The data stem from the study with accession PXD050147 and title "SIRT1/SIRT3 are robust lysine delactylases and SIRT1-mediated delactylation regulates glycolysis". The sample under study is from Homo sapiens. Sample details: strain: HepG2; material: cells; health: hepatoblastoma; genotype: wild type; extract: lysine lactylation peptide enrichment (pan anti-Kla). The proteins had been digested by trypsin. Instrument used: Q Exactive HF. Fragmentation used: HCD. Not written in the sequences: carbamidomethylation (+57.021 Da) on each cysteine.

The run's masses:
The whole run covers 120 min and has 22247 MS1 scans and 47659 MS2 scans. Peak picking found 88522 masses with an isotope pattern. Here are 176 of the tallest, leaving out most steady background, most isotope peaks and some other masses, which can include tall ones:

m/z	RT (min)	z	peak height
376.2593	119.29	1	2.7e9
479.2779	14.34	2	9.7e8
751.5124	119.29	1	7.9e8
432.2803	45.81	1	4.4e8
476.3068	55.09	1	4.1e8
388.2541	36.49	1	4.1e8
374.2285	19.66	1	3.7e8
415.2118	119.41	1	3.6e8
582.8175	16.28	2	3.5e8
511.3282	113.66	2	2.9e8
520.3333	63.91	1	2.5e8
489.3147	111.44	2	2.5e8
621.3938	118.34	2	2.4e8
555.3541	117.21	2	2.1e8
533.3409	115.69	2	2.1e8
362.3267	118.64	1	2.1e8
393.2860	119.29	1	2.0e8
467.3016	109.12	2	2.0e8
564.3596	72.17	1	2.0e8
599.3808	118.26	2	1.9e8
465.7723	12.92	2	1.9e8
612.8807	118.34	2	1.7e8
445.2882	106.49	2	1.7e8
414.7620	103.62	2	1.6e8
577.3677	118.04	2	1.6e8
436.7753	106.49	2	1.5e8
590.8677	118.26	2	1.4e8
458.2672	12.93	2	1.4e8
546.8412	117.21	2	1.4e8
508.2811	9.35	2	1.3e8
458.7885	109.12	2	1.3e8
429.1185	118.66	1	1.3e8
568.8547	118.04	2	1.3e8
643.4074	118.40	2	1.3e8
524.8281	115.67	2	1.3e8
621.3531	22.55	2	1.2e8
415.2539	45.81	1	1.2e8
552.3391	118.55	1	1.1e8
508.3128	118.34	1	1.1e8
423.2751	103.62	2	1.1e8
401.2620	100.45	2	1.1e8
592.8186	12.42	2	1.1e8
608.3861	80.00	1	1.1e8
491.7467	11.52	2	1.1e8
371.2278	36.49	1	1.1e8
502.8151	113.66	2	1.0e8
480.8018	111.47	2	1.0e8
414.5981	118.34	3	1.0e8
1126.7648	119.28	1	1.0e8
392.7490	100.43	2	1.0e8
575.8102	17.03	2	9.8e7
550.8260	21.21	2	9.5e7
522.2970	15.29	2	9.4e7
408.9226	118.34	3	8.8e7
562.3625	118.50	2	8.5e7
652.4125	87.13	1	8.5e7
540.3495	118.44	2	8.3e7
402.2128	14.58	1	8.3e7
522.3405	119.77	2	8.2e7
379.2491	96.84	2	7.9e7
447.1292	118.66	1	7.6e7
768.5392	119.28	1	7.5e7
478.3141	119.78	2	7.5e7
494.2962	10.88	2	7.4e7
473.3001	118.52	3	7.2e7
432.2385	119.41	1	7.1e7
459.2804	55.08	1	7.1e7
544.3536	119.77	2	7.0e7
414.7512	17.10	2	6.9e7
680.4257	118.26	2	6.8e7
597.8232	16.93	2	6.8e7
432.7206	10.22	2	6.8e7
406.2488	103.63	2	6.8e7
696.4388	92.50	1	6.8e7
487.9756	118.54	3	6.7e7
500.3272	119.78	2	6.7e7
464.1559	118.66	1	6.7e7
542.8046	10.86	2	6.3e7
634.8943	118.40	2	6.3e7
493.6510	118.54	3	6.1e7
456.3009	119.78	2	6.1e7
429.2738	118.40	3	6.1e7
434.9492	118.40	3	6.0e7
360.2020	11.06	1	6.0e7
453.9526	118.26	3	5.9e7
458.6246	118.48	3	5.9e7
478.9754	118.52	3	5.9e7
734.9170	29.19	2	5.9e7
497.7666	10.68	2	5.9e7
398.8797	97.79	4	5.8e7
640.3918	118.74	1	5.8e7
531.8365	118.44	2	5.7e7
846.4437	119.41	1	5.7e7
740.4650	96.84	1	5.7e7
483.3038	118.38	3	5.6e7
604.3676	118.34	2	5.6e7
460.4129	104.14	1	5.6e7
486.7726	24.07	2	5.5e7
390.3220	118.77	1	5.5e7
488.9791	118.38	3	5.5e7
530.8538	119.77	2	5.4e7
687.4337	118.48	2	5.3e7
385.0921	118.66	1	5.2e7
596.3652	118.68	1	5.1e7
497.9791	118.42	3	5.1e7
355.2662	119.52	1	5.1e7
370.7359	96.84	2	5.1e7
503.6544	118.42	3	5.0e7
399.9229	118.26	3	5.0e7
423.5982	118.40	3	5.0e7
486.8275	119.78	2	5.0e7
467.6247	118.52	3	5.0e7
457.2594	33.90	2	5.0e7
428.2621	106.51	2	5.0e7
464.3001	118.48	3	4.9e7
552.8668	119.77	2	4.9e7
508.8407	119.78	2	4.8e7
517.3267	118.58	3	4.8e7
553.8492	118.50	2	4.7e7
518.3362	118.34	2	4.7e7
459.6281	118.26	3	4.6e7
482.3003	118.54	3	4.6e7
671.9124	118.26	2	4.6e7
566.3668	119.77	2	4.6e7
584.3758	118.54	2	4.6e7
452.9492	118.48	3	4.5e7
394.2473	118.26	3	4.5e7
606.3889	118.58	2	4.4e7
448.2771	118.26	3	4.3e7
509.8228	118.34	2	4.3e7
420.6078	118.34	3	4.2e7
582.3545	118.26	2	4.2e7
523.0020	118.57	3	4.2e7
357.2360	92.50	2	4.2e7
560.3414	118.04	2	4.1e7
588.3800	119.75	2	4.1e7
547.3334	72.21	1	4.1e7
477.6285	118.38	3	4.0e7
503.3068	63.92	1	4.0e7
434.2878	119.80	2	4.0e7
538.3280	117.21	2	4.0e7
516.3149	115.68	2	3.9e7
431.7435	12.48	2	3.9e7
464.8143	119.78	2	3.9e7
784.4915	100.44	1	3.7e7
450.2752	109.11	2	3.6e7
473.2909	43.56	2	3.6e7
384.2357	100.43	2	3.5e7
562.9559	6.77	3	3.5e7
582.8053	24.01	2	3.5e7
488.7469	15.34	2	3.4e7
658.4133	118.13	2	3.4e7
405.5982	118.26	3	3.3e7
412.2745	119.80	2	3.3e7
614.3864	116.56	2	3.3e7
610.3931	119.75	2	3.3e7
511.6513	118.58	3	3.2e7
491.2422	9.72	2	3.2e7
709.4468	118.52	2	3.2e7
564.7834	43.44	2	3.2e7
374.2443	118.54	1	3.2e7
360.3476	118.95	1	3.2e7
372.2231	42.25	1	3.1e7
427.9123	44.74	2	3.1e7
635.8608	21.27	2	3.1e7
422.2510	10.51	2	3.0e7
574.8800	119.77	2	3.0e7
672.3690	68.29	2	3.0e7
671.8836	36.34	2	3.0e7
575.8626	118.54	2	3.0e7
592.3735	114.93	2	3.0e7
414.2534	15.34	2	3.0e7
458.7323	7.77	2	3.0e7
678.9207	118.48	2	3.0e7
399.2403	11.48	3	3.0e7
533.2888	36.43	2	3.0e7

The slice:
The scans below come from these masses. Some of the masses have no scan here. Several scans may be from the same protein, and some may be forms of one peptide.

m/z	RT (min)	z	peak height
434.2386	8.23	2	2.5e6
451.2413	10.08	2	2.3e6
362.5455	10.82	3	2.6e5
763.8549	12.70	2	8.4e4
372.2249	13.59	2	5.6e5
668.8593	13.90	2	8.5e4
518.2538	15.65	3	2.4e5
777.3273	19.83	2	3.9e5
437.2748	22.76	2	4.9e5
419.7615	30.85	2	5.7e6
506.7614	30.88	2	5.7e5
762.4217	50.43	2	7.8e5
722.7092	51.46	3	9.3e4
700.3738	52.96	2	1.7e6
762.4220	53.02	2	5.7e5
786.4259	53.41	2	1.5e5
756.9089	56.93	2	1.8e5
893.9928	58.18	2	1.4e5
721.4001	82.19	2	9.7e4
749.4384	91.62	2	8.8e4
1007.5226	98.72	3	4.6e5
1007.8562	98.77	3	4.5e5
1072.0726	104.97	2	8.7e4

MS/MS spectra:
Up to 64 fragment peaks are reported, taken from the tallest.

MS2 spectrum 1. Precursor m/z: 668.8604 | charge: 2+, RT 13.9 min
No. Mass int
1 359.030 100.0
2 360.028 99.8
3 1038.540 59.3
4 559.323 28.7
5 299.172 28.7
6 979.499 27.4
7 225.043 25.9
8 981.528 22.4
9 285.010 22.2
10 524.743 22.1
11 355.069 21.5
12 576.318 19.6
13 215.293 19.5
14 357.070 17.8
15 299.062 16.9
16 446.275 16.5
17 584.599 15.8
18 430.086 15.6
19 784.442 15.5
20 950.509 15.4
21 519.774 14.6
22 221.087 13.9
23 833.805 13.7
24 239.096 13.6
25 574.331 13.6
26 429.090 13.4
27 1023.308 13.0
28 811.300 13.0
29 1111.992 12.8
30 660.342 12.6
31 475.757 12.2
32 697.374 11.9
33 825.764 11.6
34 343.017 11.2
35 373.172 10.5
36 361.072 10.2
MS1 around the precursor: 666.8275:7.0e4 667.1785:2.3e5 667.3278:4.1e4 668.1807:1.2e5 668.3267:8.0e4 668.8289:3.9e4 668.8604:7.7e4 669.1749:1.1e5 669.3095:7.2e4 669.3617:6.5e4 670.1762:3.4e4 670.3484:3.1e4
Peak labels:
- 1038.540: y10
- 299.172: b3
- 981.528: y9
- 576.318: y11++
- 519.774: y10++
- 660.342: p-NH3++
- 697.374: b9
First choice: NAIGGGGIGHQK(lac)R [less likely, 30%] or something else [more likely than not, 70%]
Protein: ETS translocation variant 3 (ETV3, P41162), if the peptide is right

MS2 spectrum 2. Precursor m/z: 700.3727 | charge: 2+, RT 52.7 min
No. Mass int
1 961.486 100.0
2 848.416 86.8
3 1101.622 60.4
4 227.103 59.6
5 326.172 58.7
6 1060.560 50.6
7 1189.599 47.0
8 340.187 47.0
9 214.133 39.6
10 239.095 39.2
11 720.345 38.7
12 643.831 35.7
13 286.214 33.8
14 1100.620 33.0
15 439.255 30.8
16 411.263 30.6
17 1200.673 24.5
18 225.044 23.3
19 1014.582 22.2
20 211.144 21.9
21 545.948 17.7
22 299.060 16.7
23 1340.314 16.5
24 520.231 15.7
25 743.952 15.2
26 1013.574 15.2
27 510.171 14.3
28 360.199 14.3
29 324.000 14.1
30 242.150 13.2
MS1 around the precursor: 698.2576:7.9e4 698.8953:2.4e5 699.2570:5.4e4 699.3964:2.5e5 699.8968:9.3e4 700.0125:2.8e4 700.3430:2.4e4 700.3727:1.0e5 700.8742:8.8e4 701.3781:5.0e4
Peak labels:
- 961.486: y7
- 227.103: internal PE
- 326.172: internal PEV
- 1060.560: y8
- 1189.599: y9
- 340.187: b3
- 720.345: y5
- 643.831: y10++
- 439.255: b4
- 411.263: a4
- 211.144: b2
- 520.231: y4
- 360.199: y3
- 242.150: internal IQ
First choice: LPEVIQK(lac)CNAR [highly likely, 90%]
Protein: REST corepressor 1 (RCOR1, Q9UKL0)

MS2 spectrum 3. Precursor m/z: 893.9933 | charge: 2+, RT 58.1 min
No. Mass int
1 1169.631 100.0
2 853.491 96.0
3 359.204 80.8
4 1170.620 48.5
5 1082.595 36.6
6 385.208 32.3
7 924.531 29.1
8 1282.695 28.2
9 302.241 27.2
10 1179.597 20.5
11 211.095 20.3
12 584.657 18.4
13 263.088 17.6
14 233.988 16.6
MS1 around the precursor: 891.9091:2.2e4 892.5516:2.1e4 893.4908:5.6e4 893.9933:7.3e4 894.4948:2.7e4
Peak labels:
- 1169.631: y13
- 853.491: y9
- 359.204: y3
- 1082.595: y12
- 385.208: b3-H2O
- 924.531: y10
First choice: K(lac)TTTLSGTAPAAGVVPSR selected as M+1 [about even, 40%] or something else [about even, 60%]
Protein: Microtubule-associated protein 4 (MAP4, P27816), if the peptide is right

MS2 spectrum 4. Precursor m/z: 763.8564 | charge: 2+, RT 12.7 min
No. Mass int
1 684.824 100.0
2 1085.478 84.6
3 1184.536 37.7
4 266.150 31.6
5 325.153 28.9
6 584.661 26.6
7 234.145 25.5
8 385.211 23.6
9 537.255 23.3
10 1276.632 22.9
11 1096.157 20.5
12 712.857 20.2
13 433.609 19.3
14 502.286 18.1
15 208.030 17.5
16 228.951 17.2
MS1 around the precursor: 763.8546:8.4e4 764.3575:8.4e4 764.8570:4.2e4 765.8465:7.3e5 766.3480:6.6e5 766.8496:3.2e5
Peak labels:
- 684.824: y12++
- 1085.478: y9
- 1184.536: y10
- 325.153: b4-H2O
- 234.145: y2
- 385.211: internal PSVT
- 537.255: y5
First choice: ASPSVTCK(lac)SSSESK [less likely, 35%] or something else [more likely than not, 65%]
Protein: Zinc finger protein 609 (ZNF609, O15014), if the peptide is right

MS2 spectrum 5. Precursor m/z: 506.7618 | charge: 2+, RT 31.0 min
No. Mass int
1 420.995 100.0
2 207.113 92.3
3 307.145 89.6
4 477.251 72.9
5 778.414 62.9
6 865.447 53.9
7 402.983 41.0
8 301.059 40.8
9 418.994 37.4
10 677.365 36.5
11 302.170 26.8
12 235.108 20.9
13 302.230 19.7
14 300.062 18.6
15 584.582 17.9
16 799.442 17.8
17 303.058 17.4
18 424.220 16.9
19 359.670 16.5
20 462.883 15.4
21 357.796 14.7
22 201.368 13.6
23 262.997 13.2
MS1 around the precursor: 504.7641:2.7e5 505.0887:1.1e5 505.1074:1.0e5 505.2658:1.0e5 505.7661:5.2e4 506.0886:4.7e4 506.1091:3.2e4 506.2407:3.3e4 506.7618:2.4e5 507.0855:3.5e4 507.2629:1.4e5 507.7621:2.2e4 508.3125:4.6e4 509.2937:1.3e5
Peak labels:
- 207.113: a2
- 307.145: y2
- 477.251: y4
- 778.414: y6
- 865.447: y7
- 677.365: y5
- 302.170: internal TK(lac)
- 235.108: b2
- 424.220: y7-H2O++
First choice: FSTK(lac)GLCK [highly likely, 90%]
Protein: Zinc finger protein 609 (ZNF609, O15014)

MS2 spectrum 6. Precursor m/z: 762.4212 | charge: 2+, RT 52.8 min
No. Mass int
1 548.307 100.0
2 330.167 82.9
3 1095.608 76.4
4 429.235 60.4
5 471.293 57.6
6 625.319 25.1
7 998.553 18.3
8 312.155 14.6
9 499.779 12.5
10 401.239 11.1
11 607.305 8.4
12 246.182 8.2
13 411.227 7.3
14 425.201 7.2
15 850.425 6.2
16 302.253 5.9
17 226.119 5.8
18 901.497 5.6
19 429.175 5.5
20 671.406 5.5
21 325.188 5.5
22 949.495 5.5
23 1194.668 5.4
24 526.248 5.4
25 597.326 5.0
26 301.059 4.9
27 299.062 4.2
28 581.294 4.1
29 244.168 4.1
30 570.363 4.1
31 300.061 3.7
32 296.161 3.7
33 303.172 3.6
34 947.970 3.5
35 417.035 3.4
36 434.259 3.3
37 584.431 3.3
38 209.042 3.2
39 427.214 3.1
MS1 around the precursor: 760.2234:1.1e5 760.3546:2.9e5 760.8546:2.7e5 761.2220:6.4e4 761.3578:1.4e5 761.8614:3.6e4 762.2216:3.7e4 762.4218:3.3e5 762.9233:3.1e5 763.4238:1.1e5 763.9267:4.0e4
Peak labels:
- 548.307: y10++
- 330.167: b2
- 1095.608: y10
- 429.235: b3
- 471.293: y4
- 625.319: internal PPTETV
- 998.553: y9
- 312.155: b2-H2O
- 499.779: y9++
- 401.239: a3
- 246.182: y2
- 411.227: b3-H2O
- 425.201: internal PPTE
- 226.119: internal PQ
- 901.497: y8
- 671.406: y6
- 325.188: internal VPQ
- 1194.668: y11
- 526.248: internal PPTET
- 570.363: y5
- 296.161: internal PPT
First choice: K(lac)EVPPTETVPQVK [highly likely, 90%]
Protein: REST corepressor 1 (RCOR1, Q9UKL0)

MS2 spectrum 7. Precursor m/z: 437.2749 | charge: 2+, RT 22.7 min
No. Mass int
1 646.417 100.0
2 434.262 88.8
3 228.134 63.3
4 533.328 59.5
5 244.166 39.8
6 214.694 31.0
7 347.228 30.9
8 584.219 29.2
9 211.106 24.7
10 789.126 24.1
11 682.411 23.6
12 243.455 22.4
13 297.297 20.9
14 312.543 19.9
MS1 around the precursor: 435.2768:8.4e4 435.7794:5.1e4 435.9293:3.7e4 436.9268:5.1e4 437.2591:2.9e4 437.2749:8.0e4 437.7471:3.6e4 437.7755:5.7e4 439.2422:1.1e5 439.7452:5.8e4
Peak labels:
- 646.417: y5
- 434.262: y3
- 228.134: b2
- 533.328: y4
- 347.228: y2
- 211.106: b2-NH3
First choice: VQIVSK(lac)K [more likely than not, 65%] or VQIVSKK(lac) [less likely, 10%] or something else [less likely, 25%]
The site of the modification is ambiguous.
Protein: Microtubule-associated protein 4 (MAP4, P27816), if the peptide is right

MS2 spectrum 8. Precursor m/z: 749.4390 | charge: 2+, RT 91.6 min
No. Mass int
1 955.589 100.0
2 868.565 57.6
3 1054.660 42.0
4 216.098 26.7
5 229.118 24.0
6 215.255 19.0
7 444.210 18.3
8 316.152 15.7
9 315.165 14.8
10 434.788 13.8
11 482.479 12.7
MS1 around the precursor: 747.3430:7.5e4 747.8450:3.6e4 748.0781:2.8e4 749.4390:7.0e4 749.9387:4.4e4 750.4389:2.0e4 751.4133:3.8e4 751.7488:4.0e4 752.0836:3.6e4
Peak labels:
- 955.589: y8
- 868.565: y7
- 1054.660: y9
- 216.098: internal SQ
- 229.118: b2
- 444.210: b4
- 316.152: b3
- 315.165: internal SQV
- 434.788: y7++
First choice: LDSQVSPK(lac)LGLLR [about even, 40%] or something else [about even, 60%]
Protein: N-acetyltransferase ESCO1 (ESCO1, Q5FWF5), if the peptide is right

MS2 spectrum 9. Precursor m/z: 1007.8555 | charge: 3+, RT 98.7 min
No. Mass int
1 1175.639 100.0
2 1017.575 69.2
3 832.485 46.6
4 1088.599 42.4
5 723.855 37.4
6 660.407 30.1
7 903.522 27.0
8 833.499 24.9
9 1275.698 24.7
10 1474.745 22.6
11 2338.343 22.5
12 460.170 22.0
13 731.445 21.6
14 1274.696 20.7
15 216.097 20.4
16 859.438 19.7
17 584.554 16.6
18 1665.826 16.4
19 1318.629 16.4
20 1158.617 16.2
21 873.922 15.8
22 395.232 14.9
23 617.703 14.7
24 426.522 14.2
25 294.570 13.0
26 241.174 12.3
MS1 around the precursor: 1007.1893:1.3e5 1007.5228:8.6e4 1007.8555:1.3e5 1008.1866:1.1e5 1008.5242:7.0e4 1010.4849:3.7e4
Peak labels:
- 1175.639: y12
- 1017.575: y10
- 832.485: y8
- 1088.599: y11
- 723.855: b12++
- 660.407: y6
- 903.522: y9
- 1275.698: y13 13C
- 460.170: internal SQED
- 731.445: y7
- 1274.696: y13
- 216.097: internal SQ
- 1158.617: y12-NH3
- 395.232: internal PPK(lac)
First choice: KPPK(lac)GM(ox)FLSQEDVEAVSANATAATTVLR selected as M+2 [less likely, 25%] or K(lac)PPKGM(ox)FLSQEDVEAVSANATAATTVLR selected as M+2 [less likely, 15%] or something else [about even, 60%]
The site of the modification is ambiguous.
Protein: REST corepressor 1 (RCOR1, Q9UKL0), if the peptide is right

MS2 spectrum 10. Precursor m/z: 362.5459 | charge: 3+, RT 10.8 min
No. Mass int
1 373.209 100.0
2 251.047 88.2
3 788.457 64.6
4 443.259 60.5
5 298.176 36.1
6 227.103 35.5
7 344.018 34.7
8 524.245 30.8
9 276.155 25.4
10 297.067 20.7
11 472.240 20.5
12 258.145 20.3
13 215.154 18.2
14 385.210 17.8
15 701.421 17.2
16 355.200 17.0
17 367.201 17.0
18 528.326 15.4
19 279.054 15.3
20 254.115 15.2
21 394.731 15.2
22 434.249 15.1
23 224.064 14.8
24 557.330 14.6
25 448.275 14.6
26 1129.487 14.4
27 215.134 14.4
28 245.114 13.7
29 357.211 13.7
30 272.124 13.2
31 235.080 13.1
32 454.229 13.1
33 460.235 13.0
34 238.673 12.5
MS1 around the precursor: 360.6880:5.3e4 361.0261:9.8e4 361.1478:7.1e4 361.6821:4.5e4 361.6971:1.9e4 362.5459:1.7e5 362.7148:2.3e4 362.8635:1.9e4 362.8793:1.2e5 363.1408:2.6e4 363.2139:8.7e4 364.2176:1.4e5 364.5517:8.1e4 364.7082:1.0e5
Peak labels:
- 373.209: y3
- 788.457: y7
- 443.259: y8++
- 298.176: b2
- 227.103: internal PE
- 276.155: y2
- 472.240: b4
- 258.145: y2-H2O
- 385.210: b3
- 701.421: y6
- 355.200: y3-H2O
- 367.201: b3-H2O
- 254.115: internal PSS-H2O
- 394.731: y7++
- 434.249: y8-H2O++
- 357.211: b6++
- 272.124: internal PSS
- 454.229: b4-H2O
First choice: K(lac)PSSLKPEK [highly likely, 90%]
Protein: Zinc finger protein 609 (ZNF609, O15014)

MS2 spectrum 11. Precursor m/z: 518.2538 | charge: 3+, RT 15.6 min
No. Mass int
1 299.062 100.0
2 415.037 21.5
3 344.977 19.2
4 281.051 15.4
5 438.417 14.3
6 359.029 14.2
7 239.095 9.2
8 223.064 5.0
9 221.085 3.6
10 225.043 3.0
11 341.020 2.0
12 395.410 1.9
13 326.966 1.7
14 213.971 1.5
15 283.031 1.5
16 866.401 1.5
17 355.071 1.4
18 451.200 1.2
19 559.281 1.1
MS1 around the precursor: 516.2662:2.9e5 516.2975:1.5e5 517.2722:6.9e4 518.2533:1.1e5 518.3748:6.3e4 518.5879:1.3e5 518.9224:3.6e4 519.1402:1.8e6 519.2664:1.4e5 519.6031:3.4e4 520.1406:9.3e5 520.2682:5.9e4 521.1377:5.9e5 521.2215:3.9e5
Peak labels:
- 866.401: y7
- 451.200: y4
First choice: VSYSHIQSK(lac)CGSK [less likely, 35%] or something else [more likely than not, 65%]
Protein: Microtubule-associated protein 4 (MAP4, P27816), if the peptide is right

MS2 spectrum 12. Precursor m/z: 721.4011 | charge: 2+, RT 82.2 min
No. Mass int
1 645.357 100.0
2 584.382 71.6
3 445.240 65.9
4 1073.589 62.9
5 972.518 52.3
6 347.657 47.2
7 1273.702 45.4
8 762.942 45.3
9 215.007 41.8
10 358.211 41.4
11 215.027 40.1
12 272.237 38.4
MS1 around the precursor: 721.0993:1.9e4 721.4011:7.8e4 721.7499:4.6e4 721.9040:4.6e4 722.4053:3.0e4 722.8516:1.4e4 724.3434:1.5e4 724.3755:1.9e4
Peak labels:
- 645.357: y6
- 445.240: y5
- 1073.589: y10
- 972.518: y9
- 1273.702: y12
- 358.211: y4
First choice: APSLTDLVK(lac)SGPGK [about even, 40%] or something else [about even, 60%]
Protein: Zinc finger protein 609 (ZNF609, O15014), if the peptide is right

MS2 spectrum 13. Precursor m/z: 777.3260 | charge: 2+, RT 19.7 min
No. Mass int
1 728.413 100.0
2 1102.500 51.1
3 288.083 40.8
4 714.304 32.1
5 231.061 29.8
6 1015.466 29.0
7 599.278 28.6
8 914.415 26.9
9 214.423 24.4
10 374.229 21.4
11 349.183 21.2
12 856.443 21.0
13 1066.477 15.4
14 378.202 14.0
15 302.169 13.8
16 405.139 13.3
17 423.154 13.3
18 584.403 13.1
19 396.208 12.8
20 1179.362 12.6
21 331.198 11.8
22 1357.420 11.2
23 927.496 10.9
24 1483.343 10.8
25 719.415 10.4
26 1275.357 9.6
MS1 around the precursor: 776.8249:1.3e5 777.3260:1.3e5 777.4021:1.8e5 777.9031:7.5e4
Peak labels:
- 1102.500: y9
- 288.083: b3
- 714.304: y6
- 231.061: b2
- 1015.466: y8
- 599.278: y5
- 914.415: y7
- 349.183: y3
- 302.169: internal TK(lac)
First choice: DDGYSTK(lac)DSYSSR selected as M+1 [highly likely, 90%]
Protein: RNA-binding motif protein, X chromosome (RBMX, P38159) (or a close relative)

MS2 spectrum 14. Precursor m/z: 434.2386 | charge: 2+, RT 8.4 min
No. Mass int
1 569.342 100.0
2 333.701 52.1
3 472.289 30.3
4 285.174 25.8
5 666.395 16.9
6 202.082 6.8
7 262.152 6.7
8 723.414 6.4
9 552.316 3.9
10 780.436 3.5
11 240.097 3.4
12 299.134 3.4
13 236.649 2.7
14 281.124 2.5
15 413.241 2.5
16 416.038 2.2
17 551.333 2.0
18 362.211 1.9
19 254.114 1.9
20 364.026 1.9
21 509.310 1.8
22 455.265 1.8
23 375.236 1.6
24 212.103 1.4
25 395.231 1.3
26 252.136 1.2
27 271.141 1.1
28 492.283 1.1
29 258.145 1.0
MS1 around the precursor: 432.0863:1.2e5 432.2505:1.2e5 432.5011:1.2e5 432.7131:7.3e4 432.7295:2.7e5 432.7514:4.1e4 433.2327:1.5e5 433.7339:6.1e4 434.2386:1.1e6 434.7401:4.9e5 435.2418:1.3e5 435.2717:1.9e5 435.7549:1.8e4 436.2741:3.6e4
Peak labels:
- 569.342: y4
- 333.701: y5++
- 472.289: y3
- 285.174: y4++
- 666.395: y5
- 202.082: b3
- 723.414: y6
- 552.316: y4-NH3
- 780.436: y7
- 299.134: b4
- 281.124: b4-H2O
- 551.333: y4-H2O
- 362.211: y6++
- 455.265: y3-NH3
- 375.236: y2
- 212.103: internal GGP
- 395.231: internal PPK(lac)
- 252.136: internal GPP
- 271.141: a4
- 492.283: internal PPPK(lac)
First choice: SGGPPPK(lac)R [highly likely, 90%]
Protein: RNA-binding motif protein, X chromosome (RBMX, P38159)

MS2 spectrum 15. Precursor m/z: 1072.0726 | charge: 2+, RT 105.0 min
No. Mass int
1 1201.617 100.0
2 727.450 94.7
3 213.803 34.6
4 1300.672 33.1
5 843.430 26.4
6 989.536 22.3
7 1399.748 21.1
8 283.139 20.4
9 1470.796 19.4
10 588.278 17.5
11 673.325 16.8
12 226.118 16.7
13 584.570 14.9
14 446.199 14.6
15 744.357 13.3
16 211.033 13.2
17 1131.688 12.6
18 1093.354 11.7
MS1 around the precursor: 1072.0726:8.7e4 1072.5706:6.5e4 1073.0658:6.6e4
Peak labels:
- 1201.617: y10
- 727.450: y6
- 1300.672: y11
- 843.430: b8
- 989.536: y8
- 1399.748: y12
- 283.139: internal GPQ
- 1470.796: y13
- 588.278: internal PQYQA
- 673.325: b6
- 226.118: internal PQ
- 446.199: internal GPQY
- 744.357: b7
First choice: VGPQYQAVVPDFDPAK(lac)LAR [less likely, 35%] or something else [more likely than not, 65%]
Protein: REST corepressor 1 (RCOR1, Q9UKL0), if the peptide is right

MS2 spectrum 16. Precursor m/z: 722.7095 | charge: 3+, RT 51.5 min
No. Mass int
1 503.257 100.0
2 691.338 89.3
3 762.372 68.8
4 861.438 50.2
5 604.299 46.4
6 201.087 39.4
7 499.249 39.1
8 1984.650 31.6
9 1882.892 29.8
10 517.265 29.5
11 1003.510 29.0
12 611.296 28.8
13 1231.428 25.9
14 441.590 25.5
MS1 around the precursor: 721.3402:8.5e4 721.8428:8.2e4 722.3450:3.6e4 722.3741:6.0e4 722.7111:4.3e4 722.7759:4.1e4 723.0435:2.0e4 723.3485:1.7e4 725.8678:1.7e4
Peak labels:
- 503.257: y5
- 691.338: y7
- 762.372: y8
- 861.438: y9
- 604.299: y6
- 499.249: b5-H2O
- 517.265: b5
- 1003.510: y11
First choice: STQTVAK(lac)TTTAAAVASTGPSSR selected as M+1 [about even, 40%] or something else [about even, 60%]
Protein: Microtubule-associated protein 4 (MAP4, P27816), if the peptide is right

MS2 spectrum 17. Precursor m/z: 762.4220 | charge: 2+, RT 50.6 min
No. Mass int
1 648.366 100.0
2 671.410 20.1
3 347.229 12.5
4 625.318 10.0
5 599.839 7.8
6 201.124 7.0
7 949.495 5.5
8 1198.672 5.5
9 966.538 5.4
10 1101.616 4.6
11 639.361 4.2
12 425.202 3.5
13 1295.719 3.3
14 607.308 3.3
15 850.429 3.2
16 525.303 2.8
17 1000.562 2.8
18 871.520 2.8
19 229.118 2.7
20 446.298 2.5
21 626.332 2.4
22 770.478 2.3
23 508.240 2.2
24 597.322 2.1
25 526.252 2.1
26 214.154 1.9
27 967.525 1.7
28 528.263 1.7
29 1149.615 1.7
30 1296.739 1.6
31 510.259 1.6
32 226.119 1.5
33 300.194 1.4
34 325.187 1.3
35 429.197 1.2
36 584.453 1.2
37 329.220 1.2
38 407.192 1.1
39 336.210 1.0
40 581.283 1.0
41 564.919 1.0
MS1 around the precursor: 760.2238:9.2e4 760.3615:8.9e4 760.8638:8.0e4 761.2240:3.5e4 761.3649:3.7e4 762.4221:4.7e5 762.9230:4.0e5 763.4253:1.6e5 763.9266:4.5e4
Peak labels:
- 648.366: y11++
- 671.410: y5
- 347.229: y2
- 625.318: internal PPTETV
- 599.839: y10++
- 201.124: a2
- 1198.672: y10
- 1101.616: y9
- 639.361: y11-H2O++
- 425.202: internal PPTE
- 1295.719: y11
- 525.303: internal PQVK(lac)
- 1000.562: y8
- 871.520: y7
- 229.118: b2
- 446.298: y3
- 770.478: y6
- 526.252: internal PPTET
- 226.119: internal PQ
- 300.194: internal VK(lac)
- 325.187: internal VPQ
- 429.197: internal PTET
- 329.220: y2-H2O
First choice: EVPPTETVPQVK(lac)K [about even, 50%] or EVPPTETVPQVKK(lac) [less likely, 25%] or something else [less likely, 25%]
The site of the modification is ambiguous.
Protein: REST corepressor 1 (RCOR1, Q9UKL0), if the peptide is right

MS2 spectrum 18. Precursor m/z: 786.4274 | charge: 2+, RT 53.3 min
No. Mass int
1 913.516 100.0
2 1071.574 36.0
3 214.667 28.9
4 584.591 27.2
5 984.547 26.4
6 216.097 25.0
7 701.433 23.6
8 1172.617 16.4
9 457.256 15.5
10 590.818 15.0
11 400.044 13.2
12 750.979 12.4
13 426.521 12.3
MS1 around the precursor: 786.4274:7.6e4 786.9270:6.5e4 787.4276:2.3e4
Peak labels:
- 913.516: y7
- 1071.574: y9
- 984.547: y8
- 216.097: internal TN
- 701.433: y5
- 1172.617: y10
- 457.256: y7++
First choice: LATNTSAPDLK(lac)NVR [about even, 40%] or something else [about even, 60%]
Protein: Microtubule-associated protein 4 (MAP4, P27816), if the peptide is right

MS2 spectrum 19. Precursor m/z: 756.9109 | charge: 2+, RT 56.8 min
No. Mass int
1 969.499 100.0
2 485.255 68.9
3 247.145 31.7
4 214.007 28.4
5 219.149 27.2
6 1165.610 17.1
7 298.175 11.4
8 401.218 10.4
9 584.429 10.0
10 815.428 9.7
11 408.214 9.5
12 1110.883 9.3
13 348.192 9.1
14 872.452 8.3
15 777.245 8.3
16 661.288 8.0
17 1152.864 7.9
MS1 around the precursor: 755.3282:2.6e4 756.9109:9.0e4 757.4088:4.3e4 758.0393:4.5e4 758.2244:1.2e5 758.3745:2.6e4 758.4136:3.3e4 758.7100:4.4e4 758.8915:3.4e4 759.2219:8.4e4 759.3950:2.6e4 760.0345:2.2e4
Peak labels:
- 969.499: y9
- 485.255: y9++
- 247.145: b2
- 219.149: a2
- 1165.610: y11
- 298.175: internal VTP
- 815.428: y7
- 408.214: y7++
- 348.192: b3
- 872.452: y8
First choice: FVTPVPGPQGK(lac)EGK [less likely, 35%] or something else [more likely than not, 65%]
Protein: Zinc finger protein 609 (ZNF609, O15014), if the peptide is right

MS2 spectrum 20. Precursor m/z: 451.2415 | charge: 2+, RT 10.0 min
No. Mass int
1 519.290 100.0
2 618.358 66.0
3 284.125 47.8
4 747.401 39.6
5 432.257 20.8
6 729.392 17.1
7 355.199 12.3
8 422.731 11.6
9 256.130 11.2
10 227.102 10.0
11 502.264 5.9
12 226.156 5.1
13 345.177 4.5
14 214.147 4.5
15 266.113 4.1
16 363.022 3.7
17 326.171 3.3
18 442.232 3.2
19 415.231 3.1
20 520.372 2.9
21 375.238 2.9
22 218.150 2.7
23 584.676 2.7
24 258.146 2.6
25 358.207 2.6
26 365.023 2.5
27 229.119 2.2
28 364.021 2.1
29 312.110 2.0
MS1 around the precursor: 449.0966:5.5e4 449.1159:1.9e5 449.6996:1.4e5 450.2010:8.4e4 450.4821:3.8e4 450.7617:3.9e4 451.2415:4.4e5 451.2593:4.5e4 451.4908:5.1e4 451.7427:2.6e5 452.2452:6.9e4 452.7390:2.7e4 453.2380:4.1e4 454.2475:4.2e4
Peak labels:
- 519.290: y4
- 618.358: y5
- 284.125: b3
- 747.401: y6
- 432.257: y3
- 729.392: y6-H2O
- 422.731: y7++
- 256.130: a3
- 227.102: internal PE
- 502.264: y4-NH3
- 345.177: internal SGK(lac)
- 266.113: b3-H2O
- 326.171: internal PEV
- 442.232: p-H2O++
- 415.231: y3-NH3
- 375.238: y2
- 258.146: internal GK(lac)
- 358.207: y2-NH3
- 229.119: internal EV
First choice: GPEVSGK(lac)R [highly likely, 90%]
Protein: REST corepressor 1 (RCOR1, Q9UKL0)

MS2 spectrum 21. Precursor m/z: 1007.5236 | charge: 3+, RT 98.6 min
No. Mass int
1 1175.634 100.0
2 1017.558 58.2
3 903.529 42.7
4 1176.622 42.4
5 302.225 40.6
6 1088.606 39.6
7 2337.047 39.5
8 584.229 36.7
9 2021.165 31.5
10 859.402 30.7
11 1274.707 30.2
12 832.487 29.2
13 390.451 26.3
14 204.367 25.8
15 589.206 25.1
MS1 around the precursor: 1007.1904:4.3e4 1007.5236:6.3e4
Peak labels:
- 1175.634: y12
- 1017.558: y10
- 903.529: y9
- 1088.606: y11
- 1274.707: y13
- 832.487: y8
First choice: K(lac)PPKGM(ox)FLSQEDVEAVSANATAATTVLR selected as M+1 [less likely, 20%] or KPPK(lac)GM(ox)FLSQEDVEAVSANATAATTVLR selected as M+1 [less likely, 20%] or something else [about even, 60%]
The site of the modification is ambiguous.
Protein: REST corepressor 1 (RCOR1, Q9UKL0), if the peptide is right

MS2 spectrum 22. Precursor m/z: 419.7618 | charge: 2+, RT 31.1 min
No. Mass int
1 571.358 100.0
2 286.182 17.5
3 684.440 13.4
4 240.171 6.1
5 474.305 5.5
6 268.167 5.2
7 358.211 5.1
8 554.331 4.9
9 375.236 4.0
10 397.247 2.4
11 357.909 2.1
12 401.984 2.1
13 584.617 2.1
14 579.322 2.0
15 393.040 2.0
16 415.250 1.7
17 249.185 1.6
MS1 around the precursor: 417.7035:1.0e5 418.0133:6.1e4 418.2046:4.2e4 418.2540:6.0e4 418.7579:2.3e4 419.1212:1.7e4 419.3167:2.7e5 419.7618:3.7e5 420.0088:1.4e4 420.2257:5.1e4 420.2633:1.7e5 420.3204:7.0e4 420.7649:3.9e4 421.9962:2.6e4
Peak labels:
- 571.358: y4
- 286.182: y4++
- 684.440: y5
- 240.171: a3
- 474.305: y3
- 268.167: b3
- 358.211: y2-NH3
- 554.331: y4-NH3
- 375.236: y2
- 397.247: internal PVK(lac)
First choice: GPLPVK(lac)R [highly likely, 90%]
Protein: RNA-binding motif protein, X chromosome (RBMX, P38159) (or a close relative)

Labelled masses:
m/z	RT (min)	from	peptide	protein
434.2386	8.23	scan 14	SGGPPPK(lac)R	RBMX
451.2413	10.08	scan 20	GPEVSGK(lac)R	RCOR1
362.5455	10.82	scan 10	K(lac)PSSLKPEK	ZNF609
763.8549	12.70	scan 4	ASPSVTCK(lac)SSSESK (only a guess)	ZNF609, if the peptide is right
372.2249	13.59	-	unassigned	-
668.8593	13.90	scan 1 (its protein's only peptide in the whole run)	NAIGGGGIGHQK(lac)R (only a guess)	ETV3, if the peptide is right (rests on one peptide)
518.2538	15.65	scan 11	VSYSHIQSK(lac)CGSK (only a guess)	MAP4, if the peptide is right
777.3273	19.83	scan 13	DDGYSTK(lac)DSYSSR selected as M+1	RBMX (or a close relative)
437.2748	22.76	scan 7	VQIVSK(lac)K (uncertain)	MAP4, if the peptide is right
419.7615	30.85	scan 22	GPLPVK(lac)R	RBMX (or a close relative)
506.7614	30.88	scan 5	FSTK(lac)GLCK	ZNF609
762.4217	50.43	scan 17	EVPPTETVPQVK(lac)K (only a guess)	RCOR1, if the peptide is right
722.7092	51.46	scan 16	STQTVAK(lac)TTTAAAVASTGPSSR selected as M+1 (only a guess)	MAP4, if the peptide is right
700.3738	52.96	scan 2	LPEVIQK(lac)CNAR	RCOR1
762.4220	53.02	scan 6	K(lac)EVPPTETVPQVK	RCOR1
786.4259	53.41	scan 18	LATNTSAPDLK(lac)NVR (only a guess)	MAP4, if the peptide is right
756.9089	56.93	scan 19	FVTPVPGPQGK(lac)EGK (only a guess)	ZNF609, if the peptide is right
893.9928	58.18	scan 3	K(lac)TTTLSGTAPAAGVVPSR selected as M+1 (only a guess)	MAP4, if the peptide is right
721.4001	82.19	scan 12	APSLTDLVK(lac)SGPGK (only a guess)	ZNF609, if the peptide is right
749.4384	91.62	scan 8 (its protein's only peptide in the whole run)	LDSQVSPK(lac)LGLLR (only a guess)	ESCO1, if the peptide is right (rests on one peptide)
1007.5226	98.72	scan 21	K(lac)PPKGM(ox)FLSQEDVEAVSANATAATTVLR selected as M+1 (only a guess)	RCOR1, if the peptide is right
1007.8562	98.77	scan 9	KPPK(lac)GM(ox)FLSQEDVEAVSANATAATTVLR selected as M+2 (only a guess)	RCOR1, if the peptide is right
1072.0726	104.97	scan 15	VGPQYQAVVPDFDPAK(lac)LAR (only a guess)	RCOR1, if the peptide is right

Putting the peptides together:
- Scans 2, 6 and 20: 3 peptides of REST corepressor 1 (RCOR1, Q9UKL0). These scans cover residues 8-15, 285-297 and 375-385 of its 485 residues. Scans 9, 15, 17 and 21 may belong here too.
- Scans 5 and 10: 2 peptides of Zinc finger protein 609 (ZNF609, O15014). These scans cover residues 583-590 and 639-647 of its 1411 residues. Scans 4, 12 and 19 may belong here too.
- Scans 13, 14 and 22: 3 peptides of RNA-binding motif protein, X chromosome (RBMX, P38159). These scans cover residues 145-151, 157-164 and 211-223 of its 391 residues. 2 of the peptides could also come from a close relative.